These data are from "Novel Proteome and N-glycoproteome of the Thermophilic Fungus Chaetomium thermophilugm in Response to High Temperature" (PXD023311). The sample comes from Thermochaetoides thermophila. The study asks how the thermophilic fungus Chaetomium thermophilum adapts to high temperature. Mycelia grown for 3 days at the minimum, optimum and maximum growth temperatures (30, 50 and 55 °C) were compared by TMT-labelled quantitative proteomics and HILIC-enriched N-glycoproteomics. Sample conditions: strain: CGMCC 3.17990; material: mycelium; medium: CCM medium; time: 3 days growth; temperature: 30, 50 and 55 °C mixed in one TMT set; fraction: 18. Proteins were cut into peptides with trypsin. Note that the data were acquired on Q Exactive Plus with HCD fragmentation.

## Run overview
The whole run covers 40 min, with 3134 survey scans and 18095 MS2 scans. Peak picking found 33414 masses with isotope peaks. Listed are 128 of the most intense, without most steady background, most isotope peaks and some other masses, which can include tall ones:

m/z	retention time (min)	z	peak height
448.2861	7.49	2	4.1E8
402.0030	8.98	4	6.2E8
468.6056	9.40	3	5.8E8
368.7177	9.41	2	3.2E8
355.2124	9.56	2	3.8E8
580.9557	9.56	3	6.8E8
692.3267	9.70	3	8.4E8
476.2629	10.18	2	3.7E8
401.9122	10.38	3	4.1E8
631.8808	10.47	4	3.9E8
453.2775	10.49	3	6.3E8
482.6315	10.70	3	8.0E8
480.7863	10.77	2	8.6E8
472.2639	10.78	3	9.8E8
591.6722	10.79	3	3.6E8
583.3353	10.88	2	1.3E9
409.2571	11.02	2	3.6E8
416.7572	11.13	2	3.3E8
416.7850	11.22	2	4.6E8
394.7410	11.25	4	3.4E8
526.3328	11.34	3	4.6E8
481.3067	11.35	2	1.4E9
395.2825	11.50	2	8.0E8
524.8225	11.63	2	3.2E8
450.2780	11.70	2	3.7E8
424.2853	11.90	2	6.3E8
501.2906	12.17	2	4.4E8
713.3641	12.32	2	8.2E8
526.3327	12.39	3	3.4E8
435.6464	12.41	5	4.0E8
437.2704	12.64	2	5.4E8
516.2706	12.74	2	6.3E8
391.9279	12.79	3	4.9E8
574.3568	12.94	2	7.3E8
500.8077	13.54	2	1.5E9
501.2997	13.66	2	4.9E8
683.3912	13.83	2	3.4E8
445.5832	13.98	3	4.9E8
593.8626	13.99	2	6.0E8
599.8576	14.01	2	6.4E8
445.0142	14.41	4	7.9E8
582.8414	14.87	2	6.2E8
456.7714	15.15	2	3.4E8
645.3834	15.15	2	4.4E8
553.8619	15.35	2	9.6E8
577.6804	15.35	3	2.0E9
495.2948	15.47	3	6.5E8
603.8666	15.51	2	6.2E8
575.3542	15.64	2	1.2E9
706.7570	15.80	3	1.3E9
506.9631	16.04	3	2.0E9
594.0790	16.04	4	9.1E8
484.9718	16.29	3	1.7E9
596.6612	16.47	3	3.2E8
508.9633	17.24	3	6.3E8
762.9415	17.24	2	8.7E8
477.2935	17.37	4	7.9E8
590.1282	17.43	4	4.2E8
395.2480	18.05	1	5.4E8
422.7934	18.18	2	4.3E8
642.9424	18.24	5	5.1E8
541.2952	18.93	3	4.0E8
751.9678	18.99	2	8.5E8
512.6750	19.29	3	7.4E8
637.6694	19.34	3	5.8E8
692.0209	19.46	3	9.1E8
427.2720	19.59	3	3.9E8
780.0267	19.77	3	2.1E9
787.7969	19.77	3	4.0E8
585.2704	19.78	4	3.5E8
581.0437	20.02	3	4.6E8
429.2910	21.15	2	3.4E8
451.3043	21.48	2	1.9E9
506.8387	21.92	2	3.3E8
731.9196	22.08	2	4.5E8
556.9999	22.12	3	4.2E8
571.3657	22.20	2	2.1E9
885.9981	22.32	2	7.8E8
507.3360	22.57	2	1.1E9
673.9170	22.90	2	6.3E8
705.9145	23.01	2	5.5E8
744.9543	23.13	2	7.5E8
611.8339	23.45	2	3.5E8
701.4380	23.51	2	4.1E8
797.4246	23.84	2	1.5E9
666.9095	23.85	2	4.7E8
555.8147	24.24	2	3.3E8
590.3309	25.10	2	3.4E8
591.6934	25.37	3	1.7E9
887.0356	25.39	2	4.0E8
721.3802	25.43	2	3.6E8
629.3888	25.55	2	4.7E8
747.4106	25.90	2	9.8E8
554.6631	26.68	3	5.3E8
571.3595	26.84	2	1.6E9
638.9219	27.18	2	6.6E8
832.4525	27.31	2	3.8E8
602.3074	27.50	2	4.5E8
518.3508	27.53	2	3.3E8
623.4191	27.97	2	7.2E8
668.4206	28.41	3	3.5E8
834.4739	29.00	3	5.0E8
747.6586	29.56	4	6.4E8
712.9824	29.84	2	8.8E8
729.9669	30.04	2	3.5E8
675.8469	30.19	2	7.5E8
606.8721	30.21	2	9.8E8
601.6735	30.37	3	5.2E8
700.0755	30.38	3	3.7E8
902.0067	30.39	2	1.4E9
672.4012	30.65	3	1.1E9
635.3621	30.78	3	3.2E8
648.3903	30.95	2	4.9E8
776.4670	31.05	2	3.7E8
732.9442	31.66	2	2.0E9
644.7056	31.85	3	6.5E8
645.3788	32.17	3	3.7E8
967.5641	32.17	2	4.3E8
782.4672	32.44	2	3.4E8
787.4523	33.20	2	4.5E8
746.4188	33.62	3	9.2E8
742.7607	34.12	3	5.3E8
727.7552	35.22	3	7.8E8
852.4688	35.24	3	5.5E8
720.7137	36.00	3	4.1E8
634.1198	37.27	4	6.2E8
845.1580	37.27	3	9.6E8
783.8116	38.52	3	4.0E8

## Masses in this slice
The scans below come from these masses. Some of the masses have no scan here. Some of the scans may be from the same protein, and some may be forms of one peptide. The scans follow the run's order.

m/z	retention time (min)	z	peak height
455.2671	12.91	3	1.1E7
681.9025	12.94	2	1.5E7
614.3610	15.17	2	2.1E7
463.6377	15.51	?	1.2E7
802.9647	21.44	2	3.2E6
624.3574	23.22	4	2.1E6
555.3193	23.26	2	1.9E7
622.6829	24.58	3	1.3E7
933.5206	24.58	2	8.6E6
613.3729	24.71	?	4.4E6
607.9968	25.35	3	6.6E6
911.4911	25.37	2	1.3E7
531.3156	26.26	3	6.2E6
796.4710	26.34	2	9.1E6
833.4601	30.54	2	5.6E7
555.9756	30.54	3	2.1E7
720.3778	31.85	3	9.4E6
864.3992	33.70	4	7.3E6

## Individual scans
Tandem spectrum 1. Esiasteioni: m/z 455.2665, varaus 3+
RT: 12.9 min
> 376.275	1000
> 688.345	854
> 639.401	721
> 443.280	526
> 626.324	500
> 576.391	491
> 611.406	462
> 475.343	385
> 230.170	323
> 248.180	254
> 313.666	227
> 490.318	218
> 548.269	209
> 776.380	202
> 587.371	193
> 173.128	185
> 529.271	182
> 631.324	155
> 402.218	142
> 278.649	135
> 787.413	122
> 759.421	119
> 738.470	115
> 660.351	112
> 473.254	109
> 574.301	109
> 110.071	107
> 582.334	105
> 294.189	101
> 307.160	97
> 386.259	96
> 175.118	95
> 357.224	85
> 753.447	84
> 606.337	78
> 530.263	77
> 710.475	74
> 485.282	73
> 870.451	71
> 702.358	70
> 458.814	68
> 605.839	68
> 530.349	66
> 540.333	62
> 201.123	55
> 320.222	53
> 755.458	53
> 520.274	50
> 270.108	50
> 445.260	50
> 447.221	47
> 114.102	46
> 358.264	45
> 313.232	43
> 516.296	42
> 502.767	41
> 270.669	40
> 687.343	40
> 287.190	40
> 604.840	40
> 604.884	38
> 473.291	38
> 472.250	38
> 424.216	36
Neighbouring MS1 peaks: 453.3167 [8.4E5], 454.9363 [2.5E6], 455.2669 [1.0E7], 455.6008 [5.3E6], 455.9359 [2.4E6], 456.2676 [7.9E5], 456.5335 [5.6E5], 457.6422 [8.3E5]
Peptide: [TMT6plex]-GDATGGVTVK[TMT6plex] via the M+1 peak, 0.90
Annotation: {"230.170": "whole tag", "287.190": "b1", "358.264": "y1-H2O", "376.275": "y1", "402.218": "b2", "445.260": "a3", "473.254": "b3", "475.343": "y2", "574.301": "b4", "576.391": "y3", "631.324": "b5", "660.351": "a6", "688.345": "b6", "759.421": "a7", "787.413": "b7", "870.451": "b8-H2O"}

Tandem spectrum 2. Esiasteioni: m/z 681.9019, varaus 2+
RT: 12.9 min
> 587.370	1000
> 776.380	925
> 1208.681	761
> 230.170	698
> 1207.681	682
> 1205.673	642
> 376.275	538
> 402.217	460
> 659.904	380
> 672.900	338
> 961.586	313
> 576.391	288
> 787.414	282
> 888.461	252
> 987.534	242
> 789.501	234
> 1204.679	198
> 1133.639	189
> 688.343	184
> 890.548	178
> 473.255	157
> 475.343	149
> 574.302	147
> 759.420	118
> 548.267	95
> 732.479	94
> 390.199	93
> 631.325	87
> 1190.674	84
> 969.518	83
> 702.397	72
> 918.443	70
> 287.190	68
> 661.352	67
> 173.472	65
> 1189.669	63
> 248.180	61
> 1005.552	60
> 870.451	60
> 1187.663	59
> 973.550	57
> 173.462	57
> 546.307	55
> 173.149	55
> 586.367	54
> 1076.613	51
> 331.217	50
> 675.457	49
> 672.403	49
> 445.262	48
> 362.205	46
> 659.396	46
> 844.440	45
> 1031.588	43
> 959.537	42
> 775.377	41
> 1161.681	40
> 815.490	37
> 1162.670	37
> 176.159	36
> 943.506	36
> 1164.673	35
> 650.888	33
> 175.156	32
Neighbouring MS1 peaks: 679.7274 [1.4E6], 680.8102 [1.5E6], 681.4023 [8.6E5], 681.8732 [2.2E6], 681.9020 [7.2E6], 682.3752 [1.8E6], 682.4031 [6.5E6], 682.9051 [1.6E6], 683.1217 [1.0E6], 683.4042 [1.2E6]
Peptide: [TMT6plex]-GDATGGVTVK[TMT6plex], 0.99
Annotation: {"230.170": "whole tag", "287.190": "b1", "376.275": "y1", "402.217": "b2", "445.262": "a3", "473.255": "b3", "475.343": "y2", "546.307": "a4", "574.302": "b4", "576.391": "y3", "631.325": "b5", "672.900": "prec-H2O++", "675.457": "y4", "688.343": "b6", "732.479": "y5", "759.420": "a7", "787.414": "b7", "789.501": "y6", "870.451": "b8-H2O", "888.461": "b8", "890.548": "y7", "959.537": "a9", "961.586": "y8", "969.518": "b9-H2O", "987.534": "b9", "1076.613": "y9"}

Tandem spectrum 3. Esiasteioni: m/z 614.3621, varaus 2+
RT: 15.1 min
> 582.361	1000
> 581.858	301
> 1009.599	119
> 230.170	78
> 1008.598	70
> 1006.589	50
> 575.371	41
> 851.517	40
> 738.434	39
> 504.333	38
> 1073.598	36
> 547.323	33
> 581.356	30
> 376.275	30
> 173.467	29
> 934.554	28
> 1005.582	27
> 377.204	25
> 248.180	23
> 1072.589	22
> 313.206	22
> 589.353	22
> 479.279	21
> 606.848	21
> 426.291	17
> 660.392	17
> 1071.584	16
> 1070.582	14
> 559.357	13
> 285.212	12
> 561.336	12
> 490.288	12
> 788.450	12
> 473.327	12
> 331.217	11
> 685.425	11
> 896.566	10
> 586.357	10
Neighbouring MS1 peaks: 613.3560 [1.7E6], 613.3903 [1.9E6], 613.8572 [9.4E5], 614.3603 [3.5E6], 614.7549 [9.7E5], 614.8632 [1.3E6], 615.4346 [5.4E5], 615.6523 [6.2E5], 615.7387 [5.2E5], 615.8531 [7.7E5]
Peptide: [TMT6plex]-M[Oxidation]LYAGAK[TMT6plex], 0.90
Annotation: {"230.170": "whole tag", "376.275": "y1", "377.204": "b1", "426.291": "b2-CH4SO", "490.288": "b2", "504.333": "y3", "575.371": "y4", "582.361": "prec-CH4SO++", "589.353": "b3-CH4SO", "660.392": "b4-CH4SO", "738.434": "y5", "788.450": "b6-CH4SO", "851.517": "y6"}

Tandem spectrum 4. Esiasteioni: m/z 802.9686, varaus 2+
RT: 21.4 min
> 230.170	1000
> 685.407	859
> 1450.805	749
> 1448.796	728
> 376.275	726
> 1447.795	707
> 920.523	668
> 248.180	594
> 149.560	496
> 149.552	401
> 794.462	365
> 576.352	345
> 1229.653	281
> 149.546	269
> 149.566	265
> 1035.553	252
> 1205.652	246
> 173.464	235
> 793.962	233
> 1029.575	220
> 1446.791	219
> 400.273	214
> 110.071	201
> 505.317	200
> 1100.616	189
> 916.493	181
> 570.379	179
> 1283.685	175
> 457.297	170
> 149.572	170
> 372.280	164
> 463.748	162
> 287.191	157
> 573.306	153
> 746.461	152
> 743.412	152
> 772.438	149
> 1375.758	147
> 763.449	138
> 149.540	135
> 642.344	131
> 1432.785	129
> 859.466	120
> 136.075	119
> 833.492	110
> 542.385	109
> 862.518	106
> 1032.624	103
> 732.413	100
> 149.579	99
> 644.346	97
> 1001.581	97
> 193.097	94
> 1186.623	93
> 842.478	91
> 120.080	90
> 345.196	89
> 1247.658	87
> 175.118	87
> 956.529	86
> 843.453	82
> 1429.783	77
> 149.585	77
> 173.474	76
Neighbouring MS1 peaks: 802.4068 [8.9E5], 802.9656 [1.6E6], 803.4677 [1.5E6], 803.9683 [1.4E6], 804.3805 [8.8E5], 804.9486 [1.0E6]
Peptide: [TMT6plex]-GLGLN[Deamidated]SSGIAEK[TMT6plex], 0.99
Annotation: {"230.170": "whole tag", "287.191": "b1", "372.280": "a2", "376.275": "y1", "400.273": "b2", "457.297": "b3", "505.317": "y2", "542.385": "a4", "570.379": "b4", "576.352": "y3", "685.407": "b5", "746.461": "y5", "772.438": "b6", "793.962": "prec-H2O++", "794.462": "prec-H2O++ M+1", "833.492": "y6", "859.466": "b7", "916.493": "b8", "920.523": "y7", "1001.581": "a9", "1029.575": "b9", "1035.553": "y8", "1100.616": "b10", "1205.652": "y10", "1229.653": "b11"}

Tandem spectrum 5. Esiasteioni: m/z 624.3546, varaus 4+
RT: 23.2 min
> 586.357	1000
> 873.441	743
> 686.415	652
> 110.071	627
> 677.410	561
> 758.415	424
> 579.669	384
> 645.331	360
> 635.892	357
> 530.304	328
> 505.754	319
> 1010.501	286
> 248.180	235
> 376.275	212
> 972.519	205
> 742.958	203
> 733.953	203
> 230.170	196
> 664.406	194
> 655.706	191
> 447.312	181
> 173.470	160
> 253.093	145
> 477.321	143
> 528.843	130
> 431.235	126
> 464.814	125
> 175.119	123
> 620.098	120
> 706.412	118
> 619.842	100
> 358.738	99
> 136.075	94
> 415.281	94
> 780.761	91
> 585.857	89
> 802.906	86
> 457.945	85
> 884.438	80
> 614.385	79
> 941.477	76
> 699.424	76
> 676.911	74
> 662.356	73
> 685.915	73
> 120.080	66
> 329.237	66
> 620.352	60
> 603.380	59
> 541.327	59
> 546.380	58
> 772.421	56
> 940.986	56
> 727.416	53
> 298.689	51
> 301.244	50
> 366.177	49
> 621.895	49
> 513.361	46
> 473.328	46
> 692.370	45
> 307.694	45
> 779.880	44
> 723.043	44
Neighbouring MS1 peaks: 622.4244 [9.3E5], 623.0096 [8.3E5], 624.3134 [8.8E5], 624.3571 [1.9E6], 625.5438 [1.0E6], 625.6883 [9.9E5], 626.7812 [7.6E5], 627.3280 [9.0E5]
Peptide: [TMT6plex]-K[TMT6plex]EIVQDVTLHDLDVANAR, 0.99
Annotation: {"110.071": "Imm-H", "175.119": "y1", "230.170": "whole tag", "253.093": "HD internal", "358.738": "b2++", "366.177": "LHD internal", "415.281": "b3++", "431.235": "y4", "464.814": "b4++", "505.754": "y9++", "528.843": "b5++", "530.304": "y5", "541.327": "b10+++", "579.669": "b11+++", "586.357": "b6++", "620.098": "prec-NH3++++", "620.352": "prec-NH3++++ M+1", "635.892": "b7++", "645.331": "y6", "655.706": "b13+++", "662.356": "y12++", "677.410": "b8-H2O++", "686.415": "b8++", "733.953": "b9-H2O++", "742.958": "b9++", "758.415": "y7", "873.441": "y8", "1010.501": "y9"}

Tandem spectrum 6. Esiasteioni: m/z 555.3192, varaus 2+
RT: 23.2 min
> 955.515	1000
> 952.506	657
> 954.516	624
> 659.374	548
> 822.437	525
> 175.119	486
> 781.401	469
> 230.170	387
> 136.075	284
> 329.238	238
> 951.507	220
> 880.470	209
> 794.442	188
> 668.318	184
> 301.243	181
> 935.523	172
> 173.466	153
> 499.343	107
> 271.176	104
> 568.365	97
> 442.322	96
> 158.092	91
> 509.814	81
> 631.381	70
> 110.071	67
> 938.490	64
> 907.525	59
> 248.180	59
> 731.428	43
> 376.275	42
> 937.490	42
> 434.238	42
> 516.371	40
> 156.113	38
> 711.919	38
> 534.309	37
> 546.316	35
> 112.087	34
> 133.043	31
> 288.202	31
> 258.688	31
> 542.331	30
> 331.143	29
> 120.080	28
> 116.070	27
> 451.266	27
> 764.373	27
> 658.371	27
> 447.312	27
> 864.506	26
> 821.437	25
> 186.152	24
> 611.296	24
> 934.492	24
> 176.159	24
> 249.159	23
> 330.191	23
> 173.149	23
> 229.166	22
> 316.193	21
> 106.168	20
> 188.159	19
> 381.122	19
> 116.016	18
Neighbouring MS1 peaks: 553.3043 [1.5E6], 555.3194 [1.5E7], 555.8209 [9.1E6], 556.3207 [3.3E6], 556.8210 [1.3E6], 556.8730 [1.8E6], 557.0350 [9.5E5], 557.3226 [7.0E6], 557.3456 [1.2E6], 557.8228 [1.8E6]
Peptide: [TMT6plex]-VLGC[Carbamidomethyl]YLR, 0.99
Annotation: {"112.087": "Imm-R-NH3", "133.043": "Imm-C(cam)", "136.075": "Imm-Y", "158.092": "y1-NH3", "175.119": "y1", "230.170": "whole tag", "271.176": "y2-NH3", "288.202": "y2", "301.243": "a1", "329.238": "b1", "331.143": "LGC[Carbamidomethyl] internal", "381.122": "GC[Carbamidomethyl]Y internal", "434.238": "y3-NH3", "442.322": "b2", "451.266": "y3", "499.343": "b3", "546.316": "prec-H2O++", "611.296": "y4", "631.381": "a4", "659.374": "b4", "668.318": "y5", "764.373": "y6-NH3", "781.401": "y6", "794.442": "a5", "822.437": "b5", "907.525": "a6", "935.523": "b6"}

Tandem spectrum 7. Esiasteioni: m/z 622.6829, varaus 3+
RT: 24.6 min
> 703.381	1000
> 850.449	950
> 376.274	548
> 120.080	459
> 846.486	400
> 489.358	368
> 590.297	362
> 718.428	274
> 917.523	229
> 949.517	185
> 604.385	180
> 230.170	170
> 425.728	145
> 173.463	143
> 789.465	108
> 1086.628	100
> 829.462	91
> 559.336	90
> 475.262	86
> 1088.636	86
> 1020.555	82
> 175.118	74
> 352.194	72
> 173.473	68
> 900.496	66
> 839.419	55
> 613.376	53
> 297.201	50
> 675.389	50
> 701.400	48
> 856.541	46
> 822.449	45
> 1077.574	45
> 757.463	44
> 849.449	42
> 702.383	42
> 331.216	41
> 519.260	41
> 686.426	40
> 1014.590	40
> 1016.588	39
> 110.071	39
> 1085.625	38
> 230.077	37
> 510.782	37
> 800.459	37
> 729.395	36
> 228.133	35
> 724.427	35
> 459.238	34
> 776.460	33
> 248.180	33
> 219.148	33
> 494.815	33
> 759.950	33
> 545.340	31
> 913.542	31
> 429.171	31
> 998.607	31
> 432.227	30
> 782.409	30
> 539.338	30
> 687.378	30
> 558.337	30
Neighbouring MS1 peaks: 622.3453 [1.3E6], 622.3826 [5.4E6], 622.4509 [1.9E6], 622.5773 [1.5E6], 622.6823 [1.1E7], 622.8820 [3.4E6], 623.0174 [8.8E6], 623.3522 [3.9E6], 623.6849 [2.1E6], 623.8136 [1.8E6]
Peptide: [TMT6plex]-SDSAIFVAGANDIK[TMT6plex], 0.99
Annotation: {"120.080": "Imm-F", "228.133": "VAG internal", "230.077": "ND internal", "230.170": "whole tag", "376.274": "y1", "432.227": "b2", "489.358": "y2", "519.260": "b3", "590.297": "b4", "604.385": "y3", "675.389": "a5", "701.400": "y4-NH3", "703.381": "b5", "718.428": "y4", "789.465": "y5", "822.449": "a6", "829.462": "y6-NH3", "846.486": "y6", "850.449": "b6", "900.496": "y7-NH3", "917.523": "y7", "949.517": "b7", "1016.588": "y8", "1020.555": "b8", "1077.574": "b9"}

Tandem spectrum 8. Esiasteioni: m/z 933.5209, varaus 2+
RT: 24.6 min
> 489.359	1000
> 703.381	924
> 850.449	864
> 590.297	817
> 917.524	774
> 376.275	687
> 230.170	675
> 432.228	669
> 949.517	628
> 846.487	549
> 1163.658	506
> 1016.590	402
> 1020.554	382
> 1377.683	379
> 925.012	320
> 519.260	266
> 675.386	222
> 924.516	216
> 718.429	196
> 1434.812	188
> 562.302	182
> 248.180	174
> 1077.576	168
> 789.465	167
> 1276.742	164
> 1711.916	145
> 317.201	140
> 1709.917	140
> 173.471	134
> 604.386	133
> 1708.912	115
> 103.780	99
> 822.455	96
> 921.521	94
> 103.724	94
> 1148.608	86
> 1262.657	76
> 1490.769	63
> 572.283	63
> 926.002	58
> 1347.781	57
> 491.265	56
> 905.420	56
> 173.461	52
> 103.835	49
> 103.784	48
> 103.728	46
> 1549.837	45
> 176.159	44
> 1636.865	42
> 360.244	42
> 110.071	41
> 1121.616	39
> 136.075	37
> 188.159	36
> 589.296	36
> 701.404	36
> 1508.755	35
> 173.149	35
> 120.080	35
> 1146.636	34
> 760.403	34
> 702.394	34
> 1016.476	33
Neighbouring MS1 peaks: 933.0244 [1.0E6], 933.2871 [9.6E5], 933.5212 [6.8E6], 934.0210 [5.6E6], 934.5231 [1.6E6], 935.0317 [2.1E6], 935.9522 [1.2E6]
Same neutral mass as scan 7, at another charge and at about the same time. Recurring here: that scan's y1, y2, y3, y4, y5, y6, y7 and y8.
Peptide: [TMT6plex]-SDSAIFVAGANDIK[TMT6plex], 0.99
Annotation: {"120.080": "Imm-F", "230.170": "whole tag", "317.201": "b1", "376.275": "y1", "432.228": "b2", "489.359": "y2", "491.265": "a3", "519.260": "b3", "562.302": "a4", "572.283": "b4-H2O", "590.297": "b4", "604.386": "y3", "675.386": "a5", "701.404": "y4-NH3", "703.381": "b5", "718.429": "y4", "789.465": "y5", "822.455": "a6", "846.487": "y6", "850.449": "b6", "917.524": "y7", "921.521": "a7", "924.516": "prec-H2O++", "925.012": "prec-NH3++", "949.517": "b7", "1016.590": "y8", "1020.554": "b8", "1077.576": "b9", "1146.636": "y9-NH3", "1148.608": "b10", "1163.658": "y9", "1262.657": "b11", "1276.742": "y10", "1347.781": "y11", "1377.683": "b12", "1434.812": "y12", "1490.769": "b13", "1549.837": "y13"}

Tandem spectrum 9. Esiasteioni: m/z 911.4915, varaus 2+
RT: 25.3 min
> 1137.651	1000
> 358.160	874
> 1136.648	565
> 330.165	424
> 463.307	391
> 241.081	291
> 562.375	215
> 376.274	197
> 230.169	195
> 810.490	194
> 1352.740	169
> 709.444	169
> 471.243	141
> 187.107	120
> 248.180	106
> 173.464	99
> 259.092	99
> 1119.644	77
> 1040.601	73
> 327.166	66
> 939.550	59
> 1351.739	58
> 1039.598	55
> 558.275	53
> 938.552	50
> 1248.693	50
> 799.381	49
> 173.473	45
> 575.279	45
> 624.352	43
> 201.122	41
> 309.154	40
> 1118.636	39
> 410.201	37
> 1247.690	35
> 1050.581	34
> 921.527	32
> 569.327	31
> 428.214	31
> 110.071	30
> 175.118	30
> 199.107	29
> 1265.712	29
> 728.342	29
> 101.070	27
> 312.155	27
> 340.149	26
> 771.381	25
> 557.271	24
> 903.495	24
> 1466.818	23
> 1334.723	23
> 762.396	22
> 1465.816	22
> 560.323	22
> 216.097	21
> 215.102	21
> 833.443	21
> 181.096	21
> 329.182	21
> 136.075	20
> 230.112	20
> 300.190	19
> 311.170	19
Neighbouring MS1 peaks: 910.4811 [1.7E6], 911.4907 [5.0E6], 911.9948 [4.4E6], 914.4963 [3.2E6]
Peptide: [Acetyl]-TDVISQPTQTFVSK[TMT6plex], 0.99
Annotation: {"101.070": "Imm-Q", "181.096": "PT-H2O internal", "187.107": "VS internal", "199.107": "PT internal", "201.122": "IS internal", "215.102": "DV internal", "216.097": "SQ internal", "230.112": "TQ internal", "230.169": "whole tag", "241.081": "b2-H2O", "259.092": "b2", "300.190": "VIS internal", "309.154": "QPT-H2O internal", "311.170": "ISQ-H2O internal", "327.166": "QPT internal", "329.182": "ISQ internal", "330.165": "a3", "340.149": "b3-H2O", "358.160": "b3", "376.274": "y1", "428.214": "PTQT internal", "463.307": "y2", "471.243": "b4", "558.275": "b5", "562.375": "y3", "575.279": "PTQTF internal", "709.444": "y4", "810.490": "y5", "921.527": "y6-NH3", "938.552": "y6", "939.550": "y6 M+1", "1039.598": "y7", "1118.636": "y8-H2O", "1136.648": "y8", "1247.690": "y9-NH3", "1248.693": "y9-NH3 M+1", "1334.723": "y10-NH3", "1351.739": "y10"}

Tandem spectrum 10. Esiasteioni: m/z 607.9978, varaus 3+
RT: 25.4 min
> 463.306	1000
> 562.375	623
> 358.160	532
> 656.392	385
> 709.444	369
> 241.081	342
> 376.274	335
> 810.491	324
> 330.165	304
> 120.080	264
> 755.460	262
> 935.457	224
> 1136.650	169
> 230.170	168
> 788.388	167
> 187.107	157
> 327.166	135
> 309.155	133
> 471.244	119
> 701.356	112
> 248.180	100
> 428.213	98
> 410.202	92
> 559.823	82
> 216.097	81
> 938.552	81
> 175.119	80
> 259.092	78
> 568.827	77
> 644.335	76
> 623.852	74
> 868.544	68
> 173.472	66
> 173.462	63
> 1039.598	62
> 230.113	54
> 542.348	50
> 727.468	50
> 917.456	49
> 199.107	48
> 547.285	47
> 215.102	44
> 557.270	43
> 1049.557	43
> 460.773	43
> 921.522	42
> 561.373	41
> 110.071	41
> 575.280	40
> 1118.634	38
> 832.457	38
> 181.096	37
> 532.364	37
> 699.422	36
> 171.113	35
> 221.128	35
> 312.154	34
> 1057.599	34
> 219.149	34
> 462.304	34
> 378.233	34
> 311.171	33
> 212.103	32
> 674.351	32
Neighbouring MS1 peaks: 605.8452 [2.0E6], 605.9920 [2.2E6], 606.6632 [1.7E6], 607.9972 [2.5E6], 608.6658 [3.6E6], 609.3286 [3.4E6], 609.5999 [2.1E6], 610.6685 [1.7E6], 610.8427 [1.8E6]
The same neutral mass as scan 9, in a different charge state and at about the same time. Recurring here: that scan's y1, y2, y3, y4, y5, y6, y7 and y8.
Peptide: [Acetyl]-TDVISQPTQTFVSK[TMT6plex], 0.99
Annotation: {"120.080": "Imm-F", "171.113": "PT-CO internal", "181.096": "PT-H2O internal", "187.107": "VS internal", "199.107": "PT internal", "212.103": "TQ-H2O internal", "215.102": "DV internal", "216.097": "SQ internal", "230.113": "TQ internal", "230.170": "whole tag", "241.081": "b2-H2O", "259.092": "b2", "309.155": "QPT-H2O internal", "327.166": "QPT internal", "330.165": "a3", "358.160": "b3", "376.274": "y1", "428.213": "PTQT internal", "460.773": "y6-H2O++", "463.306": "y2", "471.244": "b4", "559.823": "y8-H2O++", "562.375": "y3", "568.827": "y8++", "575.280": "PTQTF internal", "623.852": "y9-H2O++", "674.351": "PTQTFV internal", "709.444": "y4", "810.491": "y5", "921.522": "y6-NH3", "938.552": "y6", "1039.598": "y7", "1118.634": "y8-H2O", "1136.650": "y8"}

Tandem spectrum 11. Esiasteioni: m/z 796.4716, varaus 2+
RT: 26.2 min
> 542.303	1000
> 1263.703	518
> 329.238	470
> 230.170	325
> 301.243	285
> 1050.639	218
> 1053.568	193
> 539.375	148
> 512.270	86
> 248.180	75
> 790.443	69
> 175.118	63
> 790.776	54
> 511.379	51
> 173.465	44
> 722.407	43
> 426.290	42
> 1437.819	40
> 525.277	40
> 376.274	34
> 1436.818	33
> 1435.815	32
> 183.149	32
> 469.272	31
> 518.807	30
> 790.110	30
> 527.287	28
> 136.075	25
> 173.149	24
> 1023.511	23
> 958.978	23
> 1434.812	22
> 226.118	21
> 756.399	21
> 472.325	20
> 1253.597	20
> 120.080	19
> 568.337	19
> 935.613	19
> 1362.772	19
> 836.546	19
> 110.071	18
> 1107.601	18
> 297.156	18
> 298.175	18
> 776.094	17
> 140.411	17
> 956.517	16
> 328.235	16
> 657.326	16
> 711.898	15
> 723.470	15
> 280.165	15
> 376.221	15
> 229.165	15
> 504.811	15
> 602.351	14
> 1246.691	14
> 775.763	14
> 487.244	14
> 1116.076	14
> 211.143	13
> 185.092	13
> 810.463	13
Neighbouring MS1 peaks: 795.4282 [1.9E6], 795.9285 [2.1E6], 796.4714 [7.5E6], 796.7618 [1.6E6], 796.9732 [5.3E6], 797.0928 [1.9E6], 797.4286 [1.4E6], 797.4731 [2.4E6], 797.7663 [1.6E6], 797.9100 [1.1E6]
Peptide: [TMT6plex]-VPIPSIVDPQAAR, 0.99
Annotation: {"175.118": "y1", "183.149": "PI-CO internal", "185.092": "PS internal", "211.143": "PI internal", "226.118": "PQ internal", "230.170": "whole tag", "280.165": "IPS-H2O internal", "297.156": "PQA internal", "298.175": "IPS internal", "301.243": "a1", "329.238": "b1", "426.290": "b2", "511.379": "a3", "512.270": "PSIVD internal", "525.277": "y5-NH3", "527.287": "y10++", "539.375": "b3", "542.303": "y5", "657.326": "y6", "756.399": "y7", "836.546": "b6", "935.613": "b7", "956.517": "y9", "1050.639": "b8", "1053.568": "y10", "1263.703": "y12"}

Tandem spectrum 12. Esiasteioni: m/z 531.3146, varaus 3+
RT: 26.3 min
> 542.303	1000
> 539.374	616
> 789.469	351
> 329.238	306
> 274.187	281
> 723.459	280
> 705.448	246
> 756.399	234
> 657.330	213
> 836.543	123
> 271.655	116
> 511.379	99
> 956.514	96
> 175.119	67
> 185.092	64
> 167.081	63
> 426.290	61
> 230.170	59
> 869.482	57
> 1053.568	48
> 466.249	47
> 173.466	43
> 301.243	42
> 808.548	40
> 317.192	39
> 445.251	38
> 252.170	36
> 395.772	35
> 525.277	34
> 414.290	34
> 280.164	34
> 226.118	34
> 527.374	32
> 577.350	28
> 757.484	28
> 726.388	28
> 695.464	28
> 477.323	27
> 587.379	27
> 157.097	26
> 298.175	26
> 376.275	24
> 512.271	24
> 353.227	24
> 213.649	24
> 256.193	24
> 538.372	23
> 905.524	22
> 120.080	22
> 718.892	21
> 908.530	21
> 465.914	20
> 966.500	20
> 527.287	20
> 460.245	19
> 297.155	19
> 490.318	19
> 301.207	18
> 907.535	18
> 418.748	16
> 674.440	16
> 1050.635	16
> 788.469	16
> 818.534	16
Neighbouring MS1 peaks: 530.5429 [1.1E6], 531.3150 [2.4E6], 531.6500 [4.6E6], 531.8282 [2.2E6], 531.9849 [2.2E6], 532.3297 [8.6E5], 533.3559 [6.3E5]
Same neutral mass as scan 11, at another charge and at about the same time. Shared peaks include scan 11's b8, y1, y5, y6, y7, y9, y10 and y10++.
Peptide: [TMT6plex]-VPIPSIVDPQAAR, 0.99
Annotation: {"157.097": "PS-CO internal", "167.081": "PS-H2O internal", "175.119": "y1", "185.092": "PS internal", "226.118": "PQ internal", "230.170": "whole tag", "271.655": "y5++", "280.164": "IPS-H2O internal", "297.155": "PQA internal", "298.175": "IPS internal", "301.243": "a1", "317.192": "y3", "329.238": "b1", "426.290": "b2", "445.251": "y4", "511.379": "a3", "512.271": "PSIVD internal", "525.277": "y5-NH3", "527.287": "y10++", "539.374": "b3", "542.303": "y5", "657.330": "y6", "695.464": "a5", "705.448": "b5-H2O", "723.459": "b5", "756.399": "y7", "808.548": "a6", "818.534": "b6-H2O", "836.543": "b6", "869.482": "y8", "956.514": "y9", "1050.635": "b8", "1053.568": "y10"}

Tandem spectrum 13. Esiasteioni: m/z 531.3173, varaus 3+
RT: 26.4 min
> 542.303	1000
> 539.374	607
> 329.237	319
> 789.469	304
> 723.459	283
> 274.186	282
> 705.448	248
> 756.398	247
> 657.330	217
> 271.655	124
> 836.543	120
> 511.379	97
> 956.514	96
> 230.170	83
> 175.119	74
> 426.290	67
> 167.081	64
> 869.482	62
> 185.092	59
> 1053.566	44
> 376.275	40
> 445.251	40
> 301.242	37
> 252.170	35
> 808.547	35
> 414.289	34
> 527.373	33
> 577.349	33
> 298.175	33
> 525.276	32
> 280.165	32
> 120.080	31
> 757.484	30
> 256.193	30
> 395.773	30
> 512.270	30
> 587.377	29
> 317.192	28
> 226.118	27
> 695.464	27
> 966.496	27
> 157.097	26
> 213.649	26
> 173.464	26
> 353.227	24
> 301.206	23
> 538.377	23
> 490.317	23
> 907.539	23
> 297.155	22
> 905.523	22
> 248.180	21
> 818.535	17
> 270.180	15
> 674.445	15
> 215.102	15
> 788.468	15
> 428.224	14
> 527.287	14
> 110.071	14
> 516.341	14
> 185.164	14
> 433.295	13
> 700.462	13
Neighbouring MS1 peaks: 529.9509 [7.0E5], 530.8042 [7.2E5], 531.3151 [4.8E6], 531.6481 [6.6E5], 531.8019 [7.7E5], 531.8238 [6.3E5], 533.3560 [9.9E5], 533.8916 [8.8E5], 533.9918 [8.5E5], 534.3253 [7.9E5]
The same neutral mass as scan 11, at another charge and at about the same time. Shared peaks include that scan's b6, y1, y5, y6, y7, y9, y10 and y10++.
Peptide: [TMT6plex]-VPIPSIVDPQAAR, 0.99
Annotation: {"157.097": "PS-CO internal", "167.081": "PS-H2O internal", "175.119": "y1", "185.092": "PS internal", "215.102": "VD internal", "226.118": "PQ internal", "230.170": "whole tag", "271.655": "y5++", "280.165": "IPS-H2O internal", "297.155": "PQA internal", "298.175": "IPS internal", "301.242": "a1", "317.192": "y3", "329.237": "b1", "426.290": "b2", "428.224": "y4-NH3", "445.251": "y4", "511.379": "a3", "512.270": "PSIVD internal", "525.276": "y5-NH3", "527.287": "y10++", "539.374": "b3", "542.303": "y5", "657.330": "y6", "695.464": "a5", "705.448": "b5-H2O", "723.459": "b5", "756.398": "y7", "808.547": "a6", "818.535": "b6-H2O", "836.543": "b6", "869.482": "y8", "956.514": "y9", "1053.566": "y10"}

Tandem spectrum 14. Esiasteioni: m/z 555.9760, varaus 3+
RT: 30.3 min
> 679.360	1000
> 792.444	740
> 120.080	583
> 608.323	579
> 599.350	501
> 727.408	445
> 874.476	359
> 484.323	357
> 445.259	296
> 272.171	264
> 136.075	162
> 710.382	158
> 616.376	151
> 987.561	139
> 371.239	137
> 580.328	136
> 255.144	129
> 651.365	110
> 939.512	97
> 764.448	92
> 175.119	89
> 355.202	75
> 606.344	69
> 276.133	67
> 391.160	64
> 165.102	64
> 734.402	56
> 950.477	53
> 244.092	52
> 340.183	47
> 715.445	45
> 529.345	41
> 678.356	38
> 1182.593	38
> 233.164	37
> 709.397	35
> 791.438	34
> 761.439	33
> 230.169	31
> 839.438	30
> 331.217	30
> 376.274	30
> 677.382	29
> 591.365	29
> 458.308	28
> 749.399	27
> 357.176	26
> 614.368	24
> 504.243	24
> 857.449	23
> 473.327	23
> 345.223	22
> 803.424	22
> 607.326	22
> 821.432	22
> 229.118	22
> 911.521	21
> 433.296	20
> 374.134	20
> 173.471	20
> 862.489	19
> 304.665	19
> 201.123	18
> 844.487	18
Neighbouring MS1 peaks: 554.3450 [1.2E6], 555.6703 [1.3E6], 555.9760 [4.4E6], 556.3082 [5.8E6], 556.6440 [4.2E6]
Peptide: [TMT6plex]-TNYALFQDIVPR, 0.99
Annotation: {"120.080": "Imm-F", "136.075": "Imm-Y", "175.119": "y1", "201.123": "DI-CO internal", "229.118": "DI internal", "230.169": "whole tag", "244.092": "QD internal", "255.144": "y2-NH3", "272.171": "y2", "276.133": "FQ internal", "331.217": "b1", "355.202": "y6-H2O++", "357.176": "QDI internal", "371.239": "y3", "391.160": "FQD internal", "445.259": "b2", "484.323": "y4", "504.243": "LFQD internal", "580.328": "a3", "599.350": "y5", "608.323": "b3", "651.365": "a4", "679.360": "b4", "709.397": "y6-H2O", "710.382": "y6-NH3", "727.408": "y6", "764.448": "a5", "792.444": "b5", "857.449": "y7-NH3", "874.476": "y7", "911.521": "a6", "939.512": "b6", "987.561": "y8", "1182.593": "b8"}

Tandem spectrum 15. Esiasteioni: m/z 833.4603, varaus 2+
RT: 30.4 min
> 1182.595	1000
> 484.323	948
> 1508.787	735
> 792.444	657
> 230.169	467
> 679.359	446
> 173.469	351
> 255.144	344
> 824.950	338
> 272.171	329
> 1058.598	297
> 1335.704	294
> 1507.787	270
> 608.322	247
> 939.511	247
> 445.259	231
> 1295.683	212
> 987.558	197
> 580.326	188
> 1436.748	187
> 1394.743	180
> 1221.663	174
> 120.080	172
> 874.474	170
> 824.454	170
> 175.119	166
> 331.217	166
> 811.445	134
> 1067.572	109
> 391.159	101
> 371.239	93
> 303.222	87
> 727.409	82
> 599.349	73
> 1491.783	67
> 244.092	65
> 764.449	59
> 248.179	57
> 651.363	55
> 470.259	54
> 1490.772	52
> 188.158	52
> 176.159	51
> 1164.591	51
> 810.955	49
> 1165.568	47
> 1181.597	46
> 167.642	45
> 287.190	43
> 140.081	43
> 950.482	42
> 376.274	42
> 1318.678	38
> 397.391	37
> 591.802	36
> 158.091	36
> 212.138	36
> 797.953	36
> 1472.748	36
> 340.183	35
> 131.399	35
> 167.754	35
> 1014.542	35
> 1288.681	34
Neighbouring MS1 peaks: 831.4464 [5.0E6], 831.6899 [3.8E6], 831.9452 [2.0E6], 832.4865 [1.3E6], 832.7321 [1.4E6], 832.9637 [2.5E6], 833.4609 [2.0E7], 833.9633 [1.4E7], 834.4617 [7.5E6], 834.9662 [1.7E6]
The same neutral mass as scan 14, in a different charge state and at about the same time. The peaks in common include that scan's y1, y2, y3, y4, y5, y6, y7 and y8.
Peptide: [TMT6plex]-TNYALFQDIVPR, 0.99
Annotation: {"120.080": "Imm-F", "158.091": "y1-NH3", "175.119": "y1", "230.169": "whole tag", "244.092": "QD internal", "255.144": "y2-NH3", "272.171": "y2", "303.222": "a1", "331.217": "b1", "371.239": "y3", "391.159": "FQD internal", "445.259": "b2", "484.323": "y4", "580.326": "a3", "599.349": "y5", "608.322": "b3", "651.363": "a4", "679.359": "b4", "727.409": "y6", "764.449": "a5", "792.444": "b5", "824.454": "prec-H2O++", "824.950": "prec-NH3++", "874.474": "y7", "939.511": "b6", "987.558": "y8", "1058.598": "y9", "1067.572": "b7", "1164.591": "b8-H2O", "1165.568": "b8-NH3", "1182.595": "b8", "1221.663": "y10", "1295.683": "b9", "1318.678": "y11-NH3", "1335.704": "y11", "1394.743": "b10"}

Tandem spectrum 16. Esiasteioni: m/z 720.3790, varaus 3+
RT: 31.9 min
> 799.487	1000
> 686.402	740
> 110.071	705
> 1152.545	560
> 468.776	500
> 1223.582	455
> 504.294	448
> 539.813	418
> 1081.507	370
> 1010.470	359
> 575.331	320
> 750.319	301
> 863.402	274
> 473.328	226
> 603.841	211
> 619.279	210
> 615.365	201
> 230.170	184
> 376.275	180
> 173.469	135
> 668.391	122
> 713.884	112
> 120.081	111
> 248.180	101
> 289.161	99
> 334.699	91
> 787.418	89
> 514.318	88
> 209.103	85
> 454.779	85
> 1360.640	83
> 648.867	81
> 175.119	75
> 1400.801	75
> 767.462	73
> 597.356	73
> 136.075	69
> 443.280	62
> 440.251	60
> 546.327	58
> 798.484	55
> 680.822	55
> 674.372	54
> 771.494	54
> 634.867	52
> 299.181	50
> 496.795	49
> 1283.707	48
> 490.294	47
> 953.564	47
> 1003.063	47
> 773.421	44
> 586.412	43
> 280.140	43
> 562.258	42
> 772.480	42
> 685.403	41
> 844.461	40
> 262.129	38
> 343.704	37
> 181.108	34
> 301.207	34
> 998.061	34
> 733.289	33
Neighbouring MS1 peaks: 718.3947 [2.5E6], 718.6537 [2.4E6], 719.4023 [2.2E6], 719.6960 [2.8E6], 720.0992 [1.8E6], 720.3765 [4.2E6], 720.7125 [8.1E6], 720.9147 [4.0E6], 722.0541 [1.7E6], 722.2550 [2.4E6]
Peptide: [TMT6plex]-AAAATALHAAAFLMGGSENR, 0.99
Annotation: {"110.071": "Imm-H", "120.081": "Imm-F", "175.119": "y1", "181.108": "HA-CO internal", "209.103": "HA internal", "230.170": "whole tag", "280.140": "HAA internal", "289.161": "y2", "301.207": "b1", "443.280": "b3", "468.776": "b8++", "504.294": "b9++", "514.318": "b4", "539.813": "b10++", "562.258": "y5", "575.331": "b11++", "597.356": "b5-H2O", "615.365": "b5", "619.279": "y6", "648.867": "b12++", "668.391": "b6-H2O", "680.822": "y13++", "686.402": "b6", "733.289": "y7-NH3", "750.319": "y7", "771.494": "a7", "799.487": "b7", "863.402": "y8", "1010.470": "y9", "1081.507": "y10", "1152.545": "y11", "1223.582": "y12", "1360.640": "y13"}

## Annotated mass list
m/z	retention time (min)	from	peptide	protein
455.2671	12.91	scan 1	[TMT6plex]-GDATGGVTVK[TMT6plex] via the M+1 peak	DUF7053 domain-containing protein (G0S4L7)
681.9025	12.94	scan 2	[TMT6plex]-GDATGGVTVK[TMT6plex]	DUF7053 domain-containing protein (G0S4L7)
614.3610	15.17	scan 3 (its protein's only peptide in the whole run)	[TMT6plex]-M[Oxidation]LYAGAK[TMT6plex]	ADF-H domain-containing protein (G0S3W1) (rests on one peptide)
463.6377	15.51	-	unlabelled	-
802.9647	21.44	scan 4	[TMT6plex]-GLGLN[Deamidated]SSGIAEK[TMT6plex]	RuvB-like helicase (G0RYI5)
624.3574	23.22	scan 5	[TMT6plex]-K[TMT6plex]EIVQDVTLHDLDVANAR	RuvB-like helicase (G0RYI5)
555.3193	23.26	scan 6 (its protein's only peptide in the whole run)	[TMT6plex]-VLGC[Carbamidomethyl]YLR	Dolichyl-phosphate-mannose--protein mannosyltransferase (G0S039) (rests on one peptide)
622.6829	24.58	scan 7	[TMT6plex]-SDSAIFVAGANDIK[TMT6plex]	General negative regulator of transcription subunit 1 (G0SAL9)
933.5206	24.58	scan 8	[TMT6plex]-SDSAIFVAGANDIK[TMT6plex]	General negative regulator of transcription subunit 1 (G0SAL9)
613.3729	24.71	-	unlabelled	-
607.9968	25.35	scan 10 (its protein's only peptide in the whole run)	[Acetyl]-TDVISQPTQTFVSK[TMT6plex]	Cystathionine beta-synthase-like protein (G0SDY2) (rests on one peptide)
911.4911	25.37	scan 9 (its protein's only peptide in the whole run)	[Acetyl]-TDVISQPTQTFVSK[TMT6plex]	Cystathionine beta-synthase-like protein (G0SDY2) (rests on one peptide)
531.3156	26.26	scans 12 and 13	[TMT6plex]-VPIPSIVDPQAAR	DUF7053 domain-containing protein (G0S4L7)
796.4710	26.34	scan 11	[TMT6plex]-VPIPSIVDPQAAR	DUF7053 domain-containing protein (G0S4L7)
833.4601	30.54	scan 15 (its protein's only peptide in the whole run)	[TMT6plex]-TNYALFQDIVPR	L-lactate dehydrogenase (G0SC13) (rests on one peptide)
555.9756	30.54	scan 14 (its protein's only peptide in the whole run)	[TMT6plex]-TNYALFQDIVPR	L-lactate dehydrogenase (G0SC13) (rests on one peptide)
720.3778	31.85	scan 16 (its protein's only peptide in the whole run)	[TMT6plex]-AAAATALHAAAFLMGGSENR	Protein sip5 (G0S9N4) (rests on one peptide)
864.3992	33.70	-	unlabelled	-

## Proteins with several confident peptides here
- Scans 1, 2, 11, 12 and 13: 2 peptides of DUF7053 domain-containing protein (CTHT_0031450, G0S4L7, Chaetomium thermophilum). These scans cover residues 14-26 and 111-120 of its 195 residues.
- Scans 4 and 5: 2 peptides of RuvB-like helicase (CTHT_0006820, G0RYI5, Chaetomium thermophilum). These scans cover residues 24-35 and 233-250 of its 462 residues.